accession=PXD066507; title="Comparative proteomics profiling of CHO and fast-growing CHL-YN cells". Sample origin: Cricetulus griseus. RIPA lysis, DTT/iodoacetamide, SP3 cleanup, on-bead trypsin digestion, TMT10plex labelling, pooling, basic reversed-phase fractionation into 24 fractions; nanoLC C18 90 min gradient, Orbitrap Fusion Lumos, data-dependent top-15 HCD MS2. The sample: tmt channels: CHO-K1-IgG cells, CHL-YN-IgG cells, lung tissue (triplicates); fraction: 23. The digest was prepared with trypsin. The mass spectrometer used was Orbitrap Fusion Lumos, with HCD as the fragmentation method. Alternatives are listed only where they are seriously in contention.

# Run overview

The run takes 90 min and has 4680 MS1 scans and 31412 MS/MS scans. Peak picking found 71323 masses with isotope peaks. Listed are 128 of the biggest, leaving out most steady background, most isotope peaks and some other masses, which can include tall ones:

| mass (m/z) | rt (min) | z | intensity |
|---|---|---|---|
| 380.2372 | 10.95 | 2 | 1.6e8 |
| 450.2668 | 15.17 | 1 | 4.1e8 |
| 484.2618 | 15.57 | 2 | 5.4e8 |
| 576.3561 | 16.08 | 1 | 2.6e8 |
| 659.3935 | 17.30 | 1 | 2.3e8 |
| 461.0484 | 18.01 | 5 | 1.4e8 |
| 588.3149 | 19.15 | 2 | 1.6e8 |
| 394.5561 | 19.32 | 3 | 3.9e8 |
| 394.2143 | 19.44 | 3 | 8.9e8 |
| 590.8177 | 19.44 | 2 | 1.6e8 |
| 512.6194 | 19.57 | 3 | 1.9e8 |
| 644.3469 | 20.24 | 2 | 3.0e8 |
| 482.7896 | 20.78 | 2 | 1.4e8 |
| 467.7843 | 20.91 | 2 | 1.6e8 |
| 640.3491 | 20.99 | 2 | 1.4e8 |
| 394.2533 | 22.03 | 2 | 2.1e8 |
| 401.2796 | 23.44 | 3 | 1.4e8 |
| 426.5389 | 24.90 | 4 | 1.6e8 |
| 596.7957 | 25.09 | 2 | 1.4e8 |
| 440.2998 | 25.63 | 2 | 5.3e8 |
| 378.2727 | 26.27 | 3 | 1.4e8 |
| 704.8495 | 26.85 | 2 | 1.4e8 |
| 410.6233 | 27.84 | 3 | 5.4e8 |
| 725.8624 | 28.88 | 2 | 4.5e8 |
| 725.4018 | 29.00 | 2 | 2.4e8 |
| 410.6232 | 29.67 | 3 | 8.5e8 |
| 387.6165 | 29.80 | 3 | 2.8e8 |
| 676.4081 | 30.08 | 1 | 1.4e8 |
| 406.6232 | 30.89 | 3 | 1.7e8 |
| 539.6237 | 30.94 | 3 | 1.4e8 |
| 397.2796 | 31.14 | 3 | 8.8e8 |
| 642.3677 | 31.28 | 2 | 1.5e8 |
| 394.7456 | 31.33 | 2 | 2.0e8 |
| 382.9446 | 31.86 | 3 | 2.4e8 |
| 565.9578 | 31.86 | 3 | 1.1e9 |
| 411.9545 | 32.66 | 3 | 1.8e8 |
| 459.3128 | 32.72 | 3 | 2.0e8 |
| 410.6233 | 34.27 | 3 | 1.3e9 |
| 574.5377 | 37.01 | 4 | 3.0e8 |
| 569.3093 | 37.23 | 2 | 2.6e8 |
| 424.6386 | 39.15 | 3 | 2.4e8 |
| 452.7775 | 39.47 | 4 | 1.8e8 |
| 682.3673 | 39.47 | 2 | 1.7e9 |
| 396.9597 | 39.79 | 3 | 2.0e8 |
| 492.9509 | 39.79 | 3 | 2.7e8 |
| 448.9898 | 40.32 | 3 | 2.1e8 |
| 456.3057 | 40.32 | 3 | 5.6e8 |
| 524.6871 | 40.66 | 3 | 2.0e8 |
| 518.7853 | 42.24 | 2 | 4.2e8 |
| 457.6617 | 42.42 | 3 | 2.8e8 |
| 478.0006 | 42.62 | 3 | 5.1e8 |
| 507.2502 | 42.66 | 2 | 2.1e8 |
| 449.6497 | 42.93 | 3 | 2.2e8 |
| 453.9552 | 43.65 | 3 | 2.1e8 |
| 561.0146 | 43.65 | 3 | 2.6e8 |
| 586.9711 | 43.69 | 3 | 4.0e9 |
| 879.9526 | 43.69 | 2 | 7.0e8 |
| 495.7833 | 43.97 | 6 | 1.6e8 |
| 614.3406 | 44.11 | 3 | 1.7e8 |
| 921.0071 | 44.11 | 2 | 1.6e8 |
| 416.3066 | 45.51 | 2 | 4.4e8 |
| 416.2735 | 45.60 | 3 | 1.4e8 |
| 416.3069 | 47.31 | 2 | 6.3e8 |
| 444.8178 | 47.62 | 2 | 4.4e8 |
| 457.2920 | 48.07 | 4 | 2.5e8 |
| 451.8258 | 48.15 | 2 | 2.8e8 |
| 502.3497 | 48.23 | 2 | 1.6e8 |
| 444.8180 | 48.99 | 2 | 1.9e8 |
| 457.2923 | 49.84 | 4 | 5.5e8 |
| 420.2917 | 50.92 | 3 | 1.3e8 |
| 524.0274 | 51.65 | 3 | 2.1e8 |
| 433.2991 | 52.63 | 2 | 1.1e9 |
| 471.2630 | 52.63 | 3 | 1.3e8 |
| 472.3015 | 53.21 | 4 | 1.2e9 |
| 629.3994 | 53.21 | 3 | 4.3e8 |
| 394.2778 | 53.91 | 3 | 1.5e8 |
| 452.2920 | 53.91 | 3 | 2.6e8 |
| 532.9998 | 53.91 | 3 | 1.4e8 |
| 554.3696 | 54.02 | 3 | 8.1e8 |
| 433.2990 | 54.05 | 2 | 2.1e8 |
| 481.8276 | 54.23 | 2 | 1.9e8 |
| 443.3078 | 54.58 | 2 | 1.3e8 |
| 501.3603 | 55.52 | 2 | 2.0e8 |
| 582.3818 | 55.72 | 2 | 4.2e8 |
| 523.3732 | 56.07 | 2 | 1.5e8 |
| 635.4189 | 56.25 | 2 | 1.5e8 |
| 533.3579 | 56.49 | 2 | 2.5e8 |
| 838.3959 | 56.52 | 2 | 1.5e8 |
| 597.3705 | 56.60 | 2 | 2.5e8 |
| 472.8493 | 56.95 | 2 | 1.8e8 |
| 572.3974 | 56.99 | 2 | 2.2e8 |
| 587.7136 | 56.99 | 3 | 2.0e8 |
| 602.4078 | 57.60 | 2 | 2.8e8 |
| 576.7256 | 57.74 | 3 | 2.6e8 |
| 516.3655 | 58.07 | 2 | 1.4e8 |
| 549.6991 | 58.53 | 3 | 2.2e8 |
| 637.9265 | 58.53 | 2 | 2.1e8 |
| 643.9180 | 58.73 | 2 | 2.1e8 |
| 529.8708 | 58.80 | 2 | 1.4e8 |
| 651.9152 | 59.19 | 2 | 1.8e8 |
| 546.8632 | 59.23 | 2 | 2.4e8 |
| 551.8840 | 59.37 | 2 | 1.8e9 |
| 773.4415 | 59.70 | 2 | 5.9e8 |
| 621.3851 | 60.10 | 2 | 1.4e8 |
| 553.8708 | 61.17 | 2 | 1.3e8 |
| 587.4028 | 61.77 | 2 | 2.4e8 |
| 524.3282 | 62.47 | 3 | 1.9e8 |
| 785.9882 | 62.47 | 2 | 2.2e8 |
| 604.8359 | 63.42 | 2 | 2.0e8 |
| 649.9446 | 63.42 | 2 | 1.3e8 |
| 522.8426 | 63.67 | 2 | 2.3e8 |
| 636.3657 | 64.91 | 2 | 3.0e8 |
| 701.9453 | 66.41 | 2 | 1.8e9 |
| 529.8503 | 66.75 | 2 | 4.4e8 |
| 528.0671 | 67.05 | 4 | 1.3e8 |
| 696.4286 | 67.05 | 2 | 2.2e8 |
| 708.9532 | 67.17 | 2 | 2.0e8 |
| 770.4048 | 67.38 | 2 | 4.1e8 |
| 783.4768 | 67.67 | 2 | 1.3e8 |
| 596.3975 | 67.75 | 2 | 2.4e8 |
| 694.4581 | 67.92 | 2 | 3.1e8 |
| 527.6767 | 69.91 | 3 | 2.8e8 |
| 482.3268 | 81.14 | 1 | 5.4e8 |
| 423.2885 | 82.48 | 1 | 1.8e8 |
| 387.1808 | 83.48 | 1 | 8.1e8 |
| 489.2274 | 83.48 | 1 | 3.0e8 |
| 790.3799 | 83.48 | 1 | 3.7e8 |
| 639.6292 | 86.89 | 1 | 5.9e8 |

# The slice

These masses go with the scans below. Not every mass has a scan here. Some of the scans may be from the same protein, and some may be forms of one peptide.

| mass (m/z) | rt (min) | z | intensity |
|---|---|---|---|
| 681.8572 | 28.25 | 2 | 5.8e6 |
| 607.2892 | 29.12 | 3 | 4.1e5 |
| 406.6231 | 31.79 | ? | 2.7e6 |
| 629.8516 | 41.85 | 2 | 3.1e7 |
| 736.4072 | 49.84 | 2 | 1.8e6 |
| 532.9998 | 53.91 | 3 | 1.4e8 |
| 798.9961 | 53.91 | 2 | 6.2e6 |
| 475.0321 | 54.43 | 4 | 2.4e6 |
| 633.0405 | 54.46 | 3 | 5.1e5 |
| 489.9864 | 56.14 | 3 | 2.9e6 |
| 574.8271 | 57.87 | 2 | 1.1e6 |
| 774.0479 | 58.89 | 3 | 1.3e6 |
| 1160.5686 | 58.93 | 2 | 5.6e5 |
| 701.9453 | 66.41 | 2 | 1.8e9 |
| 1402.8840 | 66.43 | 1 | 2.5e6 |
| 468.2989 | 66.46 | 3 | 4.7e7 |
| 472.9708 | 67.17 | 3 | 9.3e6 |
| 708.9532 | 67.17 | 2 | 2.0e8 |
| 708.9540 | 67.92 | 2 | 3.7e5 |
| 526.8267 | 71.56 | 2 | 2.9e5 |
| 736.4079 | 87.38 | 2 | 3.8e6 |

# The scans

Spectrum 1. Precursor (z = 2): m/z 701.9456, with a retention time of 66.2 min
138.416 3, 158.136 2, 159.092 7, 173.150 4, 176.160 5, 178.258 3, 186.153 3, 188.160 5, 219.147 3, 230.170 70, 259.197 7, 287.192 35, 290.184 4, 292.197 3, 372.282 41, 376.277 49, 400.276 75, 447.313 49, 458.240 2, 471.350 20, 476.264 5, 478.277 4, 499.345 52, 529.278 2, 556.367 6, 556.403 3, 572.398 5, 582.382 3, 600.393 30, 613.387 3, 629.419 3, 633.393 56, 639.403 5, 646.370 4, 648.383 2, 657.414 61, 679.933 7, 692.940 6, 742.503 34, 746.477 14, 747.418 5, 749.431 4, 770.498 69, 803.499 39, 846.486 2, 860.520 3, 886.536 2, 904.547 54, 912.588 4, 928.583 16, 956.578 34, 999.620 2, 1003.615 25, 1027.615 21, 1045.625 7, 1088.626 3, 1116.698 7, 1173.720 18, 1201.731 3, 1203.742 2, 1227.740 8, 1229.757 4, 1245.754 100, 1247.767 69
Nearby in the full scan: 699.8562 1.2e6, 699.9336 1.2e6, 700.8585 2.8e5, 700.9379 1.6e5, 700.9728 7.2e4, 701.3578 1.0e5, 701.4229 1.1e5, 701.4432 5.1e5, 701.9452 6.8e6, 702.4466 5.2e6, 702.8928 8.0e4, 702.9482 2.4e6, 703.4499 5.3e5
Suggested sequence: (+229.16)-GLVTGLWAK(+229.16)
How sure: almost certain
Assignments: [(159.09, "imm(W)"), (230.17, "whole tag"), (259.20, "a1"), (287.19, "b1"), (372.28, "a2"), (376.28, "y1"), (400.28, "b2"), (447.31, "y2"), (458.24, "int. TGLW"), (471.35, "a3"), (499.35, "b3"), (572.40, "a4"), (582.38, "b4-H2O"), (600.39, "b4"), (629.42, "a5"), (633.39, "y3"), (639.40, "b5-H2O"), (657.41, "b5"), (692.94, "p-H2O^2+"), (742.50, "a6"), (746.48, "y4"), (770.50, "b6"), (803.50, "y5"), (886.54, "y6-H2O"), (904.55, "y6"), (928.58, "a7"), (956.58, "b7"), (999.62, "a8"), (1003.62, "y7"), (1027.62, "b8"), (1116.70, "y8")]

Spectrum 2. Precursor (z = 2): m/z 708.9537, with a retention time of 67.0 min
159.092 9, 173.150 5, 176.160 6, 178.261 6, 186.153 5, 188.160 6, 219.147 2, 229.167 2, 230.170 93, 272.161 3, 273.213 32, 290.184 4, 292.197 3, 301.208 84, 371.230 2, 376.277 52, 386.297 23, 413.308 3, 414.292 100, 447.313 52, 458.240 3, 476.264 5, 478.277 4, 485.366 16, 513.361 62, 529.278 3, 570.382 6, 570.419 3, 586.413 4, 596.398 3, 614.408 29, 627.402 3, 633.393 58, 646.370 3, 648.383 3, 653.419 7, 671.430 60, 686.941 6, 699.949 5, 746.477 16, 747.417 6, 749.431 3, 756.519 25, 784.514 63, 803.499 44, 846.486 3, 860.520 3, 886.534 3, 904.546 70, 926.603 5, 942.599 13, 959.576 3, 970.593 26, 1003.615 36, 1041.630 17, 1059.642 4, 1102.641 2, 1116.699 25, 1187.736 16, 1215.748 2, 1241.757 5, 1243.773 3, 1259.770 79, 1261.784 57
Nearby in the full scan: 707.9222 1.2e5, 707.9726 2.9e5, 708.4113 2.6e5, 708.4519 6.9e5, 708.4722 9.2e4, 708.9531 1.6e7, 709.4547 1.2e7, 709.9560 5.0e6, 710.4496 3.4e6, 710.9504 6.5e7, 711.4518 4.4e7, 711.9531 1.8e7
Suggested sequence: (+229.16)-ALVTGLWAK(+229.16)
How sure: almost certain
Assignments: [(159.09, "imm(W)"), (230.17, "whole tag"), (272.16, "int. TGL"), (273.21, "a1"), (301.21, "b1"), (371.23, "int. LVTG"), (376.28, "y1"), (386.30, "a2"), (414.29, "b2"), (447.31, "y2"), (458.24, "int. TGLW"), (485.37, "a3"), (513.36, "b3"), (586.41, "a4"), (596.40, "b4-H2O"), (614.41, "b4"), (633.39, "y3"), (653.42, "b5-H2O"), (671.43, "b5"), (699.95, "p-H2O^2+"), (746.48, "y4"), (756.52, "a6"), (784.51, "b6"), (803.50, "y5"), (886.53, "y6-H2O"), (904.55, "y6"), (942.60, "a7"), (970.59, "b7"), (1003.62, "y7"), (1041.63, "b8"), (1116.70, "y8")]

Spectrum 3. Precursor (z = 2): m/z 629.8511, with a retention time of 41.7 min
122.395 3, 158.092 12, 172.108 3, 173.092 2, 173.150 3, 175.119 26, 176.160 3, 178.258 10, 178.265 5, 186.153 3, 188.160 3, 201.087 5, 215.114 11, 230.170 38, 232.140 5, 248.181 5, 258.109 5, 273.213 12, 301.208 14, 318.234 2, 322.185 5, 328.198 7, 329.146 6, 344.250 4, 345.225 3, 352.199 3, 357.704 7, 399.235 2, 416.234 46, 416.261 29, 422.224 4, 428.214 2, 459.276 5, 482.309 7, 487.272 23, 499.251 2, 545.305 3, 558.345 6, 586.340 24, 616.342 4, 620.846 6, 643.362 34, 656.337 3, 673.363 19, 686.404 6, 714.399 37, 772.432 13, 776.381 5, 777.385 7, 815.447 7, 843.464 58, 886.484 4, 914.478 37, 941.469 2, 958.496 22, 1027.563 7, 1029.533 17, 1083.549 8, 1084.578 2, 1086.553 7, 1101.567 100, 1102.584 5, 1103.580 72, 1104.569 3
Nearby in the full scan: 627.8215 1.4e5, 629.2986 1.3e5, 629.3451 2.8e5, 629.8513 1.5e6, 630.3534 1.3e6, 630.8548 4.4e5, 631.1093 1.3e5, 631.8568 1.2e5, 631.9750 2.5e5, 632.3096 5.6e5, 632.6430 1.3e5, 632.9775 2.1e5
Suggested sequence: (+229.16)-ADAVGAEALGR
How sure: almost certain
Assignments: [(158.09, "y1-NH3"), (173.09, "int. AE-CO"), (175.12, "y1"), (201.09, "int. AE"), (215.11, "y2-NH3"), (230.17, "whole tag"), (232.14, "y2"), (258.11, "int. GAE"), (273.21, "a1"), (301.21, "b1"), (328.20, "y3-NH3"), (329.15, "int. GAEA"), (345.23, "y3"), (399.24, "y4-NH3"), (416.23, "b2"), (416.26, "y4"), (459.28, "a3"), (487.27, "b3"), (545.31, "y5"), (558.35, "a4"), (586.34, "b4"), (616.34, "y6"), (620.85, "p-H2O^2+"), (643.36, "b5"), (656.34, "y7-NH3"), (673.36, "y7"), (686.40, "a6"), (714.40, "b6"), (772.43, "y8"), (843.46, "y9"), (886.48, "a8"), (914.48, "b8"), (941.47, "y10-NH3"), (958.50, "y10"), (1027.56, "b9"), (1084.58, "b10")]

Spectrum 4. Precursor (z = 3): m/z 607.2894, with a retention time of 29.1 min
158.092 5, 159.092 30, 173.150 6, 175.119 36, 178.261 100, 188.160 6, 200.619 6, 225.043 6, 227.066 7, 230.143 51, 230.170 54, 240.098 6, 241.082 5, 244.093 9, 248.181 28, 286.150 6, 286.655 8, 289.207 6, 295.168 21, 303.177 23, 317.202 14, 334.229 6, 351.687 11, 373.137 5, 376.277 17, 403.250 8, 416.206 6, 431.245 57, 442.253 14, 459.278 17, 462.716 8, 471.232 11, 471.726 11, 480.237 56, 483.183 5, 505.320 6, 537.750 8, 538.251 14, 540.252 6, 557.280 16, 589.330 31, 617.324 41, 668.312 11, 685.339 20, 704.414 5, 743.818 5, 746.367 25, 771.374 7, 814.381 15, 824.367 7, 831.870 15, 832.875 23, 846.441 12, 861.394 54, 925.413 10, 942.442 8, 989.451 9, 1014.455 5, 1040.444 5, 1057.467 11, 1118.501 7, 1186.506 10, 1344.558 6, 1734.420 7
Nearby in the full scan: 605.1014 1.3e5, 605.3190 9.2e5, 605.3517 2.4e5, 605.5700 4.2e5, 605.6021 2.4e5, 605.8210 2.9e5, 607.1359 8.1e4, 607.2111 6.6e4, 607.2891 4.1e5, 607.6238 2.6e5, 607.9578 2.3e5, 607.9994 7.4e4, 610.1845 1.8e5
Suggested sequence: (+229.16)-SNWEDQEQDRQR
How sure: almost certain
Assignments: [(158.09, "y1-NH3"), (159.09, "imm(W)"), (175.12, "y1"), (230.14, "y3^2+"), (230.17, "whole tag"), (244.09, "int. DQ"), (286.15, "y2-NH3"), (289.21, "a1"), (303.18, "y2"), (317.20, "b1"), (351.69, "y5^2+"), (373.14, "int. EDQ"), (403.25, "a2"), (416.21, "y6^2+"), (431.25, "b2"), (442.25, "y3-NH3"), (459.28, "y3"), (471.23, "y7-H2O^2+"), (471.73, "y7-NH3^2+"), (480.24, "y7^2+"), (537.75, "y8^2+"), (557.28, "y4-NH3"), (589.33, "a3"), (617.32, "b3"), (685.34, "y5-NH3"), (743.82, "y11-NH3^2+"), (746.37, "b4"), (814.38, "y6-NH3"), (861.39, "b5"), (942.44, "y7-NH3"), (989.45, "b6"), (1057.47, "y8-NH3"), (1118.50, "b7"), (1186.51, "y9-NH3"), (1344.56, "b9-NH3")]

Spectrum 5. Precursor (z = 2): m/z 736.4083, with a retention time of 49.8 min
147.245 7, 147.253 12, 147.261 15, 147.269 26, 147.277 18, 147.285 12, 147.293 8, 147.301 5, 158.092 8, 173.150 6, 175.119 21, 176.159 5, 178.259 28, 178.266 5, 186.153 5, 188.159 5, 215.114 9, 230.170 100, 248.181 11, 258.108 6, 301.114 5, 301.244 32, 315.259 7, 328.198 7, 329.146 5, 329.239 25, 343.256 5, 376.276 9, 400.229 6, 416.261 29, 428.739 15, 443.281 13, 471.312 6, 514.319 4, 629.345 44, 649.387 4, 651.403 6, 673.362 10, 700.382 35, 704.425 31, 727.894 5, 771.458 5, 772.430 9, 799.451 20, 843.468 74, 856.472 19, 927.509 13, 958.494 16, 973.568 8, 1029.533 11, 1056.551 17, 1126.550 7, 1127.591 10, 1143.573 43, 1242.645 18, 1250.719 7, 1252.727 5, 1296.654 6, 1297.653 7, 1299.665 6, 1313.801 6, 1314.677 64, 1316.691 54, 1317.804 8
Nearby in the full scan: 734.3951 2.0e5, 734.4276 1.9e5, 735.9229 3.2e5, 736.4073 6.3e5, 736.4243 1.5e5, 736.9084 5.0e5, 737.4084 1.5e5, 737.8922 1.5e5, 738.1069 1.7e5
Relative to scan 3, the neutral mass is about 213.11 Da heavier. Shared peaks include scan 3's y1, y4, y7, y8, y9 and y10. Shifted by that mass: scan 3's b1 to 514.32 (b3 here), b2 to 629.35 (b4 here), b3 to 700.38 (b5 here), b4 to 799.45 (b6 here), b5 to 856.47 (b7 here).
Suggested sequence: (+229.16)-VNADAVGAEALGR
How sure: almost certain
Assignments: [(158.09, "y1-NH3"), (175.12, "y1"), (215.11, "y2-NH3"), (230.17, "whole tag"), (258.11, "int. ADA"), (301.11, "int. NAD"), (301.24, "a1"), (328.20, "y3-NH3"), (329.15, "int. GAEA"), (329.24, "b1"), (416.26, "y4"), (443.28, "b2"), (514.32, "b3"), (629.35, "b4"), (673.36, "y7"), (700.38, "b5"), (727.89, "p-NH3^2+"), (771.46, "a6"), (772.43, "y8"), (799.45, "b6"), (843.47, "y9"), (856.47, "b7"), (927.51, "b8"), (958.49, "y10"), (1029.53, "y11"), (1056.55, "b9"), (1126.55, "y12-NH3"), (1127.59, "b10"), (1143.57, "y12")]

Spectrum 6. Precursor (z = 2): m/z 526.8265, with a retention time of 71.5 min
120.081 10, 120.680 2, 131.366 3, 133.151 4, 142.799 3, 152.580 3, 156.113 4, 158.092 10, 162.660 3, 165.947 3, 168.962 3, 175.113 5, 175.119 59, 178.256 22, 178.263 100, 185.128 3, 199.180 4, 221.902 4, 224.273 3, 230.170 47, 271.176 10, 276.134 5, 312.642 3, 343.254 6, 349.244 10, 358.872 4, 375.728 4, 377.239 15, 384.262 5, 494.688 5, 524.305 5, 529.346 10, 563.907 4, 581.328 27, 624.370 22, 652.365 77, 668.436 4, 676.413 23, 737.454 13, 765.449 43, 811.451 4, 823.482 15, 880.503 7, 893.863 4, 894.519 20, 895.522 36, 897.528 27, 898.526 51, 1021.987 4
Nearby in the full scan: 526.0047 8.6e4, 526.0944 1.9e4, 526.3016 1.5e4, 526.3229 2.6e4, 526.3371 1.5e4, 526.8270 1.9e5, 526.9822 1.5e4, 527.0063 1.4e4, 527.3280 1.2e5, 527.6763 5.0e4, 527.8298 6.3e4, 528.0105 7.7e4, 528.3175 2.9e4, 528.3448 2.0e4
Suggested sequence: (+229.16)-FFGALLR
How sure: almost certain
Assignments: [(120.08, "imm(F)"), (158.09, "y1-NH3"), (175.12, "y1"), (185.13, "int. AL"), (230.17, "whole tag"), (271.18, "y2-NH3"), (276.13, "int. FGA"), (349.24, "a1"), (377.24, "b1"), (384.26, "y3-NH3"), (524.31, "b2"), (529.35, "y5"), (581.33, "b3"), (624.37, "a4"), (652.37, "b4"), (676.41, "y6"), (737.45, "a5"), (765.45, "b5")]

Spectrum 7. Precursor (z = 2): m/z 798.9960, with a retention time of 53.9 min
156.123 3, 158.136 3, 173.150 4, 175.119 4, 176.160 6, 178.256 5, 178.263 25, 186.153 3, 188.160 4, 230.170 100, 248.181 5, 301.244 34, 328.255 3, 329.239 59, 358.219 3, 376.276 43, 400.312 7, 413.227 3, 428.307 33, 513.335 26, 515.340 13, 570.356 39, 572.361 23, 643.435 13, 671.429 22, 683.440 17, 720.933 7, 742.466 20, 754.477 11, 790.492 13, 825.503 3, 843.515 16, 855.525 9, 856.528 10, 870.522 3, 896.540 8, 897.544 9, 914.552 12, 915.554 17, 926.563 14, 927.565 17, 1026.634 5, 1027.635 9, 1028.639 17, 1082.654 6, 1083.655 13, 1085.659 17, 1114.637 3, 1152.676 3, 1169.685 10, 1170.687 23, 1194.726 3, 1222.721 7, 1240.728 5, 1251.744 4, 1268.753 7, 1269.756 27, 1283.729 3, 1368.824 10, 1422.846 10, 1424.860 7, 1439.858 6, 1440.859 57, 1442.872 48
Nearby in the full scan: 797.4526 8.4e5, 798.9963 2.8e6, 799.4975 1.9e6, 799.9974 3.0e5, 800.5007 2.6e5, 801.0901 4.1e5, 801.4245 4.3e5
Suggested sequence: (+229.16)-VVSGVATALGHK(+229.16)
How sure: almost certain
Assignments: [(230.17, "whole tag"), (301.24, "a1"), (329.24, "b1"), (376.28, "y1"), (400.31, "a2"), (428.31, "b2"), (513.34, "y2"), (515.34, "b3"), (570.36, "y3"), (572.36, "b4"), (643.44, "a5"), (671.43, "b5"), (683.44, "y4"), (742.47, "b6"), (754.48, "y5"), (825.50, "b7-H2O"), (843.52, "b7"), (855.53, "y6"), (856.53, "y6 M+1"), (896.54, "b8-H2O"), (897.54, "b8-H2O M+1"), (914.55, "b8"), (926.56, "y7"), (1027.64, "b9"), (1082.65, "y9"), (1169.69, "y10"), (1268.75, "y11")]

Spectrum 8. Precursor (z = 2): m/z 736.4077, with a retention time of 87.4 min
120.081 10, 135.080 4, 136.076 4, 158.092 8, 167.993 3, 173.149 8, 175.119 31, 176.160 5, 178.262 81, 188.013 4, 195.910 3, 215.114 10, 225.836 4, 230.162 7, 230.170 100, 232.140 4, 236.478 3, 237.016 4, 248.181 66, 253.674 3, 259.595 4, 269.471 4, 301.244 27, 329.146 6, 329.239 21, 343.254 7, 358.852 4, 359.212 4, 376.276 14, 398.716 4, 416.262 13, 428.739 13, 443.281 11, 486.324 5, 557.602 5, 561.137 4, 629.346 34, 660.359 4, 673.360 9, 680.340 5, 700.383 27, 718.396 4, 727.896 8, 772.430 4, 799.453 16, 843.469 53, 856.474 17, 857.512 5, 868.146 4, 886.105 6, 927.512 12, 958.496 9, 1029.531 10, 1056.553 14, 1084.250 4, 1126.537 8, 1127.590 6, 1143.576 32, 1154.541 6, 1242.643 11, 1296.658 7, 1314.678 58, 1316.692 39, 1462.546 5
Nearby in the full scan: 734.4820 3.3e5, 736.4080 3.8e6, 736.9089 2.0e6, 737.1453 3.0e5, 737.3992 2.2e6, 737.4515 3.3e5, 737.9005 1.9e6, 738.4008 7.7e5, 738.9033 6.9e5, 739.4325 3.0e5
The same precursor as scan 5, but 38 min later. The peaks in common include that scan's y1, y4, y7, y8, y9, y10, y11 and y12.
Suggested sequence: (+229.16)-VNADAVGAEALGR
How sure: almost certain
Assignments: [(158.09, "y1-NH3"), (175.12, "y1"), (215.11, "y2-NH3"), (230.17, "whole tag"), (232.14, "y2"), (301.24, "a1"), (329.15, "int. GAEA"), (329.24, "b1"), (416.26, "y4"), (443.28, "b2"), (486.32, "a3"), (629.35, "b4"), (673.36, "y7"), (700.38, "b5"), (727.90, "p-NH3^2+"), (772.43, "y8"), (799.45, "b6"), (843.47, "y9"), (856.47, "b7"), (927.51, "b8"), (958.50, "y10"), (1029.53, "y11"), (1056.55, "b9"), (1127.59, "b10"), (1143.58, "y12")]

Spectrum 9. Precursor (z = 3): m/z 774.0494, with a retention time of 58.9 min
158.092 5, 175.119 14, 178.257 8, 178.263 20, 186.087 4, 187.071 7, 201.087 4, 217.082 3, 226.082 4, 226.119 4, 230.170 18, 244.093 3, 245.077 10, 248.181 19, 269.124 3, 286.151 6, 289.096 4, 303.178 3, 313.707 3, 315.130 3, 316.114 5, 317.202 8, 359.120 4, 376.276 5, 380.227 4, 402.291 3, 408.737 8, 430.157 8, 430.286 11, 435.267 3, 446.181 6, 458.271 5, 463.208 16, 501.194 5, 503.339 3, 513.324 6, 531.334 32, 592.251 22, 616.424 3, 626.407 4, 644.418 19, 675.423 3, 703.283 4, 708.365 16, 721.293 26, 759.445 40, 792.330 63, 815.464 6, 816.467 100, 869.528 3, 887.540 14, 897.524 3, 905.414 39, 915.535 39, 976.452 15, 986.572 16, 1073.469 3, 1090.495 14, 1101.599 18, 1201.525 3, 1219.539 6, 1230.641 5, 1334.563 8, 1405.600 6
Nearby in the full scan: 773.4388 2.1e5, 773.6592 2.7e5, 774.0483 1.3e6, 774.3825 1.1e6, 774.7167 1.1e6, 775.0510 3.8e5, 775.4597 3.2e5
Suggested sequence: (+229.16)-SLTIN(+0.98)GVADENALAEEC(+57.02)QR
How sure: almost certain
Assignments: [(158.09, "y1-NH3"), (175.12, "y1"), (186.09, "int. NA"), (187.07, "int. AD"), (201.09, "int. AE"), (217.08, "int. DE-CO"), (226.08, "int. EN-H2O"), (230.17, "whole tag"), (244.09, "int. EN"), (245.08, "int. DE"), (286.15, "y2-NH3"), (289.10, "int. C(+57.02)Q"), (303.18, "y2"), (315.13, "int. ENA"), (316.11, "int. ADE"), (317.20, "b1"), (359.12, "int. DEN"), (402.29, "a2"), (430.16, "int. ADEN"), (430.29, "b2"), (446.18, "y3-NH3"), (463.21, "y3"), (503.34, "a3"), (513.32, "b3-H2O"), (531.33, "b3"), (592.25, "y4"), (616.42, "a4"), (626.41, "b4-H2O"), (644.42, "b4"), (703.28, "y5-H2O"), (721.29, "y5"), (759.45, "b5"), (792.33, "y6"), (816.47, "b6"), (887.54, "a7"), (897.52, "b7-H2O"), (905.41, "y7"), (915.54, "b7"), (976.45, "y8"), (986.57, "b8"), (1073.47, "y9-NH3"), (1090.50, "y9"), (1101.60, "b9"), (1201.53, "y10-H2O"), (1219.54, "y10"), (1230.64, "b10"), (1334.56, "y11"), (1405.60, "y12")]

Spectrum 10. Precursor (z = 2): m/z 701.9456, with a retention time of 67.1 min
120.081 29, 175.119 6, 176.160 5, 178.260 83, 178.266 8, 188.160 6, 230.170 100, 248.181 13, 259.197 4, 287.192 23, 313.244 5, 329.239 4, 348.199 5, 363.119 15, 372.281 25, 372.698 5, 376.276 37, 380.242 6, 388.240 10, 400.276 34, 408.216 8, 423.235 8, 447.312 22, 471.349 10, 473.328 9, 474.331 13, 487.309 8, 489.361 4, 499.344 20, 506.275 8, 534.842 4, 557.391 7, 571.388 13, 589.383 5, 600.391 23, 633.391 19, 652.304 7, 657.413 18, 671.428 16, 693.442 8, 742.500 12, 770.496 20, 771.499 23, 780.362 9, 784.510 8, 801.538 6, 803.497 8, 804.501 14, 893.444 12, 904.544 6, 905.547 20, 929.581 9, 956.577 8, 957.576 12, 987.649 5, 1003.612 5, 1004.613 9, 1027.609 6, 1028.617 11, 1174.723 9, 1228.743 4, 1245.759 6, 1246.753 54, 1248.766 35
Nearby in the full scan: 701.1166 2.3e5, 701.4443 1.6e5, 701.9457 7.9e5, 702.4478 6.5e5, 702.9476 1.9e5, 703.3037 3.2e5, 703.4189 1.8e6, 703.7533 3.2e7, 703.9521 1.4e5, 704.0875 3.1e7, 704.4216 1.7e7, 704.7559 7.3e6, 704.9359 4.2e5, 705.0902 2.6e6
The same precursor as scan 1. The peaks in common include scan 1's b7, b8, y1, y2, y3, y5, y6 and y7.
Suggested sequence: (+229.16)-GLVTGLWAK(+229.16)
How sure: almost certain
Assignments: [(230.17, "whole tag"), (259.20, "a1"), (287.19, "b1"), (372.28, "a2"), (376.28, "y1"), (400.28, "b2"), (447.31, "y2"), (471.35, "a3"), (499.34, "b3"), (600.39, "b4"), (633.39, "y3"), (657.41, "b5"), (742.50, "a6"), (770.50, "b6"), (803.50, "y5"), (904.54, "y6"), (956.58, "b7"), (1003.61, "y7"), (1027.61, "b8")]

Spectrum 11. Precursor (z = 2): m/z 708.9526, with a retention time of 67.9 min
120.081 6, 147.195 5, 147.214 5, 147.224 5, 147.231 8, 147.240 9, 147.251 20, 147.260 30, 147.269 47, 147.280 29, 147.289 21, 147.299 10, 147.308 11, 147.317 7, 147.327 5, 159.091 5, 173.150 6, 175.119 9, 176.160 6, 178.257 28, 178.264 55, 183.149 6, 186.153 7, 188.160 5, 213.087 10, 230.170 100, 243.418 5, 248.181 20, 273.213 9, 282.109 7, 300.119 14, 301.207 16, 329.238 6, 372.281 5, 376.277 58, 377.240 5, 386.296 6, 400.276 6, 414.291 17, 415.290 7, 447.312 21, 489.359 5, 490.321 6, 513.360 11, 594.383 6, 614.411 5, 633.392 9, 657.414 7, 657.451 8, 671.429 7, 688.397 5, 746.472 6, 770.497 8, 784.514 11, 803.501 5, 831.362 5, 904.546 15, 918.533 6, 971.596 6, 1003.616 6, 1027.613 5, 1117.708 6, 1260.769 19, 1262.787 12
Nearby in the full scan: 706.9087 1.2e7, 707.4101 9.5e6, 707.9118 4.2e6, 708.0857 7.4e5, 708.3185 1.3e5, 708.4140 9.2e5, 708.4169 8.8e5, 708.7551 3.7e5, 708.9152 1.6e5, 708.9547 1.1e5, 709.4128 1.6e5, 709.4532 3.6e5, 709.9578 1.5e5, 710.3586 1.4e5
The same precursor as scan 2. Recurring here: that scan's b6, y1, y2, y3, y4, y5, y6 and y7.
Suggested sequence: (+229.16)-ALVTGLWAK(+229.16)
How sure: almost certain
Assignments: [(159.09, "imm(W)"), (230.17, "whole tag"), (273.21, "a1"), (301.21, "b1"), (376.28, "y1"), (386.30, "a2"), (414.29, "b2"), (447.31, "y2"), (513.36, "b3"), (614.41, "b4"), (633.39, "y3"), (671.43, "b5"), (746.47, "y4"), (784.51, "b6"), (803.50, "y5"), (904.55, "y6"), (1003.62, "y7")]

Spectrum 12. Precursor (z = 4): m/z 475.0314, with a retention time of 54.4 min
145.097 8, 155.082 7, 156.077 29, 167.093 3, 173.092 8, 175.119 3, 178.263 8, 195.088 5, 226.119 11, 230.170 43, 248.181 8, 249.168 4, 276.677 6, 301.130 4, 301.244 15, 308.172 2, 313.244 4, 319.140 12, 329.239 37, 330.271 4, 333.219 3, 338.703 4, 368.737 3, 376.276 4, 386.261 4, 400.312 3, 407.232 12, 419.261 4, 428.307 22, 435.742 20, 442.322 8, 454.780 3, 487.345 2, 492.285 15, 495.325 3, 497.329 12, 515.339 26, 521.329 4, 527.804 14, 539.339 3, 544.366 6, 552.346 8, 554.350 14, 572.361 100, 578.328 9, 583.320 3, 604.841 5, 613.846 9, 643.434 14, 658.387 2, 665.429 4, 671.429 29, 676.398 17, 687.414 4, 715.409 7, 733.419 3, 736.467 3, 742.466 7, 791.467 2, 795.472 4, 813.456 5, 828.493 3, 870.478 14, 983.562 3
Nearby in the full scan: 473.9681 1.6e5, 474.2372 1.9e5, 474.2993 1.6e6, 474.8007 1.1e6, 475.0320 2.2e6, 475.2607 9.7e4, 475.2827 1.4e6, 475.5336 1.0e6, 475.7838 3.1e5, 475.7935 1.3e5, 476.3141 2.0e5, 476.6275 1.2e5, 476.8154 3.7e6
Compared with scan 7, the neutral mass is about 300.12 Da heavier. Recurring here: that scan's b1, b2, b3, b4, b5 and b6. Shifted by that mass: that scan's y1 to 676.40 (y3 here), y2 to 813.46 (y4 here), y3 to 870.48 (y5 here), y4 to 983.56 (y6 here).
Suggested sequence: (+229.16)-VVSGVATALGHK(+229.16)YH
How sure: almost certain
Assignments: [(145.10, "int. AT-CO"), (155.08, "int. AT-H2O"), (156.08, "y1"), (167.09, "int. GH-CO"), (173.09, "int. AT"), (195.09, "int. GH"), (230.17, "whole tag"), (301.13, "y2-H2O"), (301.24, "a1"), (308.17, "int. LGH"), (319.14, "y2"), (329.24, "b1"), (338.70, "y3^2+"), (400.31, "a2"), (407.23, "y4^2+"), (428.31, "b2"), (435.74, "y5^2+"), (487.35, "a3"), (492.29, "y6^2+"), (495.33, "int. HK(+229.16)"), (497.33, "b3-H2O"), (515.34, "b3"), (521.33, "int. K(+229.16)Y"), (527.80, "y7^2+"), (544.37, "a4"), (552.35, "int. GHK(+229.16)"), (554.35, "b4-H2O"), (572.36, "b4"), (578.33, "y8^2+"), (604.84, "y9-H2O^2+"), (613.85, "y9^2+"), (643.43, "a5"), (658.39, "y3-H2O"), (665.43, "int. LGHK(+229.16)"), (671.43, "b5"), (676.40, "y3"), (715.41, "int. GHK(+229.16)Y"), (742.47, "b6"), (813.46, "y4"), (870.48, "y5"), (983.56, "y6")]

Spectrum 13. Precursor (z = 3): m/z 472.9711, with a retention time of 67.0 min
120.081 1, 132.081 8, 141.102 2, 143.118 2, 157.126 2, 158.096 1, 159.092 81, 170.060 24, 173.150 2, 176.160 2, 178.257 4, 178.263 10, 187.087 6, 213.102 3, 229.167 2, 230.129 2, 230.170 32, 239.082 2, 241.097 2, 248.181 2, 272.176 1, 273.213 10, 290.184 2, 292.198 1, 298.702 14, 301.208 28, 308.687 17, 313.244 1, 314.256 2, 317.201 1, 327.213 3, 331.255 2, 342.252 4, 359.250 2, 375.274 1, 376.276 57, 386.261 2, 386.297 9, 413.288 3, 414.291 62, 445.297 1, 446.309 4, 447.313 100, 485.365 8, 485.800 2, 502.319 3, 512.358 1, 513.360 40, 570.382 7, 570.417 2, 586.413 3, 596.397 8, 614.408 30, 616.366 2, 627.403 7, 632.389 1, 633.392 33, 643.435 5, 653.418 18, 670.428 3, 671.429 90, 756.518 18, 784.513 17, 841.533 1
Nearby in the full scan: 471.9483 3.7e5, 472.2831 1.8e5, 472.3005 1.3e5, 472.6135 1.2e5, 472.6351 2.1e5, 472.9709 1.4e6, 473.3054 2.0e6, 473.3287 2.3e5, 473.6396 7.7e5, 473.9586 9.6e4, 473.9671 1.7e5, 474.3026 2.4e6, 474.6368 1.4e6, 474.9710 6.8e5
Same neutral mass as scan 11, at another charge. The peaks in common include scan 11's b2, b3, b4, b5, b6, y1, y2 and y3.
Suggested sequence: (+229.16)-ALVTGLWAK(+229.16)
How sure: almost certain
Assignments: [(159.09, "imm(W)"), (230.17, "whole tag"), (273.21, "a1"), (301.21, "b1"), (308.69, "y3-NH3^2+"), (317.20, "y3^2+"), (359.25, "y1-NH3"), (376.28, "y1"), (386.30, "a2"), (414.29, "b2"), (447.31, "y2"), (485.37, "a3"), (513.36, "b3"), (586.41, "a4"), (596.40, "b4-H2O"), (614.41, "b4"), (616.37, "y3-NH3"), (633.39, "y3"), (643.44, "a5"), (653.42, "b5-H2O"), (671.43, "b5"), (756.52, "a6"), (784.51, "b6")]

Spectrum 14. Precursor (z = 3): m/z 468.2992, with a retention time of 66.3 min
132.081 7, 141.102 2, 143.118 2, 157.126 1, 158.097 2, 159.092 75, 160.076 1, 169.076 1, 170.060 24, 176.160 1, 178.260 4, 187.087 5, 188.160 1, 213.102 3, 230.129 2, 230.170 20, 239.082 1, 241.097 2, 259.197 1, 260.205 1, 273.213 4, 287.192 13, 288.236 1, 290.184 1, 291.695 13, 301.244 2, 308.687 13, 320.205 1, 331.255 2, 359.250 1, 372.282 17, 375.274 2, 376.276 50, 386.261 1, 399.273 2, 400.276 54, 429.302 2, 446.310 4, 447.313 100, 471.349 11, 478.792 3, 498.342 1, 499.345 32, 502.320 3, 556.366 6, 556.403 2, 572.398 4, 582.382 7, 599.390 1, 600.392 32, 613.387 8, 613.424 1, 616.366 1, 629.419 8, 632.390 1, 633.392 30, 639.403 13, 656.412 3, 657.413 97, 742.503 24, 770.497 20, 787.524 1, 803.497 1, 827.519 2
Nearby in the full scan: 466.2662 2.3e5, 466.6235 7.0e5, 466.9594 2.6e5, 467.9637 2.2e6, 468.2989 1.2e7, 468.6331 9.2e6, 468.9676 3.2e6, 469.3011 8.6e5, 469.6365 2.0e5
Same neutral mass as scan 1, at another charge and at about the same time. Recurring here: scan 1's b3, b4, b5, b6, y1, y2, y3 and y5.
Suggested sequence: (+229.16)-GLVTGLWAK(+229.16)
How sure: almost certain
Assignments: [(159.09, "imm(W)"), (230.17, "whole tag"), (259.20, "a1"), (287.19, "b1"), (308.69, "y3-NH3^2+"), (359.25, "y1-NH3"), (372.28, "a2"), (376.28, "y1"), (400.28, "b2"), (429.30, "y2-H2O"), (447.31, "y2"), (471.35, "a3"), (499.35, "b3"), (572.40, "a4"), (582.38, "b4-H2O"), (600.39, "b4"), (616.37, "y3-NH3"), (629.42, "a5"), (633.39, "y3"), (639.40, "b5-H2O"), (657.41, "b5"), (742.50, "a6"), (770.50, "b6"), (803.50, "y5")]

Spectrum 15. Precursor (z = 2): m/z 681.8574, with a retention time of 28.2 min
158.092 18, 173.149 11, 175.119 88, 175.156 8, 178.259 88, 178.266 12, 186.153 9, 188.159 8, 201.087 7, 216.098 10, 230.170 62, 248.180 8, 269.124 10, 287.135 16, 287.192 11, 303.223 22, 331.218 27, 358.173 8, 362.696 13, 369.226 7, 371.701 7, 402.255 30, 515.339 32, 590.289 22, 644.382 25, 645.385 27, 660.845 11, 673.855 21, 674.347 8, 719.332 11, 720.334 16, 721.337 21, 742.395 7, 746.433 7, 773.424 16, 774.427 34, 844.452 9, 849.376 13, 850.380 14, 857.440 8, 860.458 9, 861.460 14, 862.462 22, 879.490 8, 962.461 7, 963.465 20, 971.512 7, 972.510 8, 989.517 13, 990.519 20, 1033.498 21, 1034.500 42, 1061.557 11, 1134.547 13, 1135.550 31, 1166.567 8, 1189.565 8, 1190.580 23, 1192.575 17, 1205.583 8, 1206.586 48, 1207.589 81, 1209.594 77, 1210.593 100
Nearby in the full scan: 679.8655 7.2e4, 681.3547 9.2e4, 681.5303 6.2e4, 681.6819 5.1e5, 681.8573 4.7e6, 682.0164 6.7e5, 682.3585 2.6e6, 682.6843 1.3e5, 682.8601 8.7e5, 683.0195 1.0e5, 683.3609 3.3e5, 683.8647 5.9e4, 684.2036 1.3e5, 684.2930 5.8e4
Suggested sequence: (+229.16)-TAIEESQAER
How sure: almost certain
Assignments: [(158.09, "y1-NH3"), (175.12, "y1"), (230.17, "whole tag"), (287.14, "y2-NH3"), (303.22, "a1"), (331.22, "b1"), (358.17, "y3-NH3"), (402.26, "b2"), (515.34, "b3"), (590.29, "y5"), (644.38, "b4"), (719.33, "y6"), (773.42, "b5"), (860.46, "b6")]

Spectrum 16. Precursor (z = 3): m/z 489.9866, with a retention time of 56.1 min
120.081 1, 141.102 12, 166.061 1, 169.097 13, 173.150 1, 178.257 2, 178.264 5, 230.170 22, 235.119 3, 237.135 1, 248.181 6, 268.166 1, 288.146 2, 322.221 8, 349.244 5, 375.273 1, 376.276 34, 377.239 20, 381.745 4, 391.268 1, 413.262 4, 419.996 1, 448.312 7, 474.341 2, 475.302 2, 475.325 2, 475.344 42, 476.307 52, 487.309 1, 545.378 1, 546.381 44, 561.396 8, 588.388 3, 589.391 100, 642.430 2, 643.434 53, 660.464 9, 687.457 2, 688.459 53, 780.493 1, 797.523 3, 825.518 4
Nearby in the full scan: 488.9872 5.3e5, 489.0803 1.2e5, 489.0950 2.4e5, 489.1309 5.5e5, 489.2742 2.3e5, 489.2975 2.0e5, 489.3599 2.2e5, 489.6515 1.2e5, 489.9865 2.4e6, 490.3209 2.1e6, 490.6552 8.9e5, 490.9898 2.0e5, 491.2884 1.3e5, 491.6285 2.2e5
Suggested sequence: (+229.16)-FVLVHPAVK(+229.16)
How sure: almost certain
Assignments: [(120.08, "imm(F)"), (141.10, "int. PA-CO"), (169.10, "int. PA"), (230.17, "whole tag"), (235.12, "int. HP"), (237.14, "int. VH"), (268.17, "int. PAV"), (322.22, "y4^2+"), (349.24, "a1"), (376.28, "y1"), (377.24, "b1"), (413.26, "b5^2+"), (448.31, "a2"), (475.34, "y2"), (476.31, "b2"), (546.38, "y3"), (561.40, "a3"), (589.39, "b3"), (643.43, "y4"), (660.46, "a4"), (688.46, "b4"), (780.49, "y5"), (797.52, "a5"), (825.52, "b5")]

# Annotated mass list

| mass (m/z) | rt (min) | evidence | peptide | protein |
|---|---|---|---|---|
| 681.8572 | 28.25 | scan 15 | (+229.16)-TAIEESQAER | P3h1 |
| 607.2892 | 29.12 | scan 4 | (+229.16)-SNWEDQEQDRQR | 60S ribosomal protein L37 (G3I9G5) |
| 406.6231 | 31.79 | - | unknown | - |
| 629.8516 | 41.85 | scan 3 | (+229.16)-ADAVGAEALGR | Olfactory receptor 52Z1-like protein (A0A061I7G5) |
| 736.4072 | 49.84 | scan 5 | (+229.16)-VNADAVGAEALGR | Olfactory receptor 52Z1-like protein (A0A061I7G5) |
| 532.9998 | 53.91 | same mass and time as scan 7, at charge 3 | (+229.16)-VVSGVATALGHK(+229.16) | a variant or close relative of Olfactory receptor 52Z1-like protein (A0A061I7G5) |
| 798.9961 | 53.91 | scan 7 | (+229.16)-VVSGVATALGHK(+229.16) | a variant or close relative of Olfactory receptor 52Z1-like protein (A0A061I7G5) |
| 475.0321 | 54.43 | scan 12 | (+229.16)-VVSGVATALGHK(+229.16)YH | a variant or close relative of Olfactory receptor 52Z1-like protein (A0A061I7G5) |
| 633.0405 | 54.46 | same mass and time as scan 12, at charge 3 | (+229.16)-VVSGVATALGHK(+229.16)YH | a variant or close relative of Olfactory receptor 52Z1-like protein (A0A061I7G5) |
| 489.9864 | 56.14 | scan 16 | (+229.16)-FVLVHPAVK(+229.16) | Crnkl1 |
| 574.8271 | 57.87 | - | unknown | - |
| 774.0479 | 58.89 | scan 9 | (+229.16)-SLTIN(+0.98)GVADENALAEEC(+57.02)QR | a variant or close relative of 60S ribosomal protein L37 (G3I9G5) |
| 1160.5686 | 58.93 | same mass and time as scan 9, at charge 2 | (+229.16)-SLTIN(+0.98)GVADENALAEEC(+57.02)QR | a variant or close relative of 60S ribosomal protein L37 (G3I9G5) |
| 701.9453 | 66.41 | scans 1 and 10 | (+229.16)-GLVTGLWAK(+229.16) | a variant or close relative of Olfactory receptor 52Z1-like protein (A0A061I7G5) |
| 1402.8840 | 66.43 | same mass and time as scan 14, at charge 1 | (+229.16)-GLVTGLWAK(+229.16) | a variant or close relative of Olfactory receptor 52Z1-like protein (A0A061I7G5) |
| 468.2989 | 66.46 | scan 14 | (+229.16)-GLVTGLWAK(+229.16) | a variant or close relative of Olfactory receptor 52Z1-like protein (A0A061I7G5) |
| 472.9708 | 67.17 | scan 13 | (+229.16)-ALVTGLWAK(+229.16) | a variant or close relative of Olfactory receptor 52Z1-like protein (A0A061I7G5) |
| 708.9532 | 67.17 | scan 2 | (+229.16)-ALVTGLWAK(+229.16) | a variant or close relative of Olfactory receptor 52Z1-like protein (A0A061I7G5) |
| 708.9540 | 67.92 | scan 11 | (+229.16)-ALVTGLWAK(+229.16) | a variant or close relative of Olfactory receptor 52Z1-like protein (A0A061I7G5) |
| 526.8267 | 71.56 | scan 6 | (+229.16)-FFGALLR | P3h1 |
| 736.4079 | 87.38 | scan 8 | (+229.16)-VNADAVGAEALGR | Olfactory receptor 52Z1-like protein (A0A061I7G5) |

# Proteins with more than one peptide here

- Scans 1, 2, 3, 5, 7, 8, 10, 11, 12, 13 and 14: 6 peptides of Olfactory receptor 52Z1-like protein (H671_3g10101, A0A061I7G5) or of its close relatives.
- Scans 4 and 9: 2 peptides of 60S ribosomal protein L37 (I79_020212, G3I9G5) or of its close relatives.
- Scans 6 and 15: 2 peptides of procollagen-proline 3-dioxygenase (P3h1, A0A9J7FC26). These scans cover residues 112-118 and 599-608 of its 765 residues.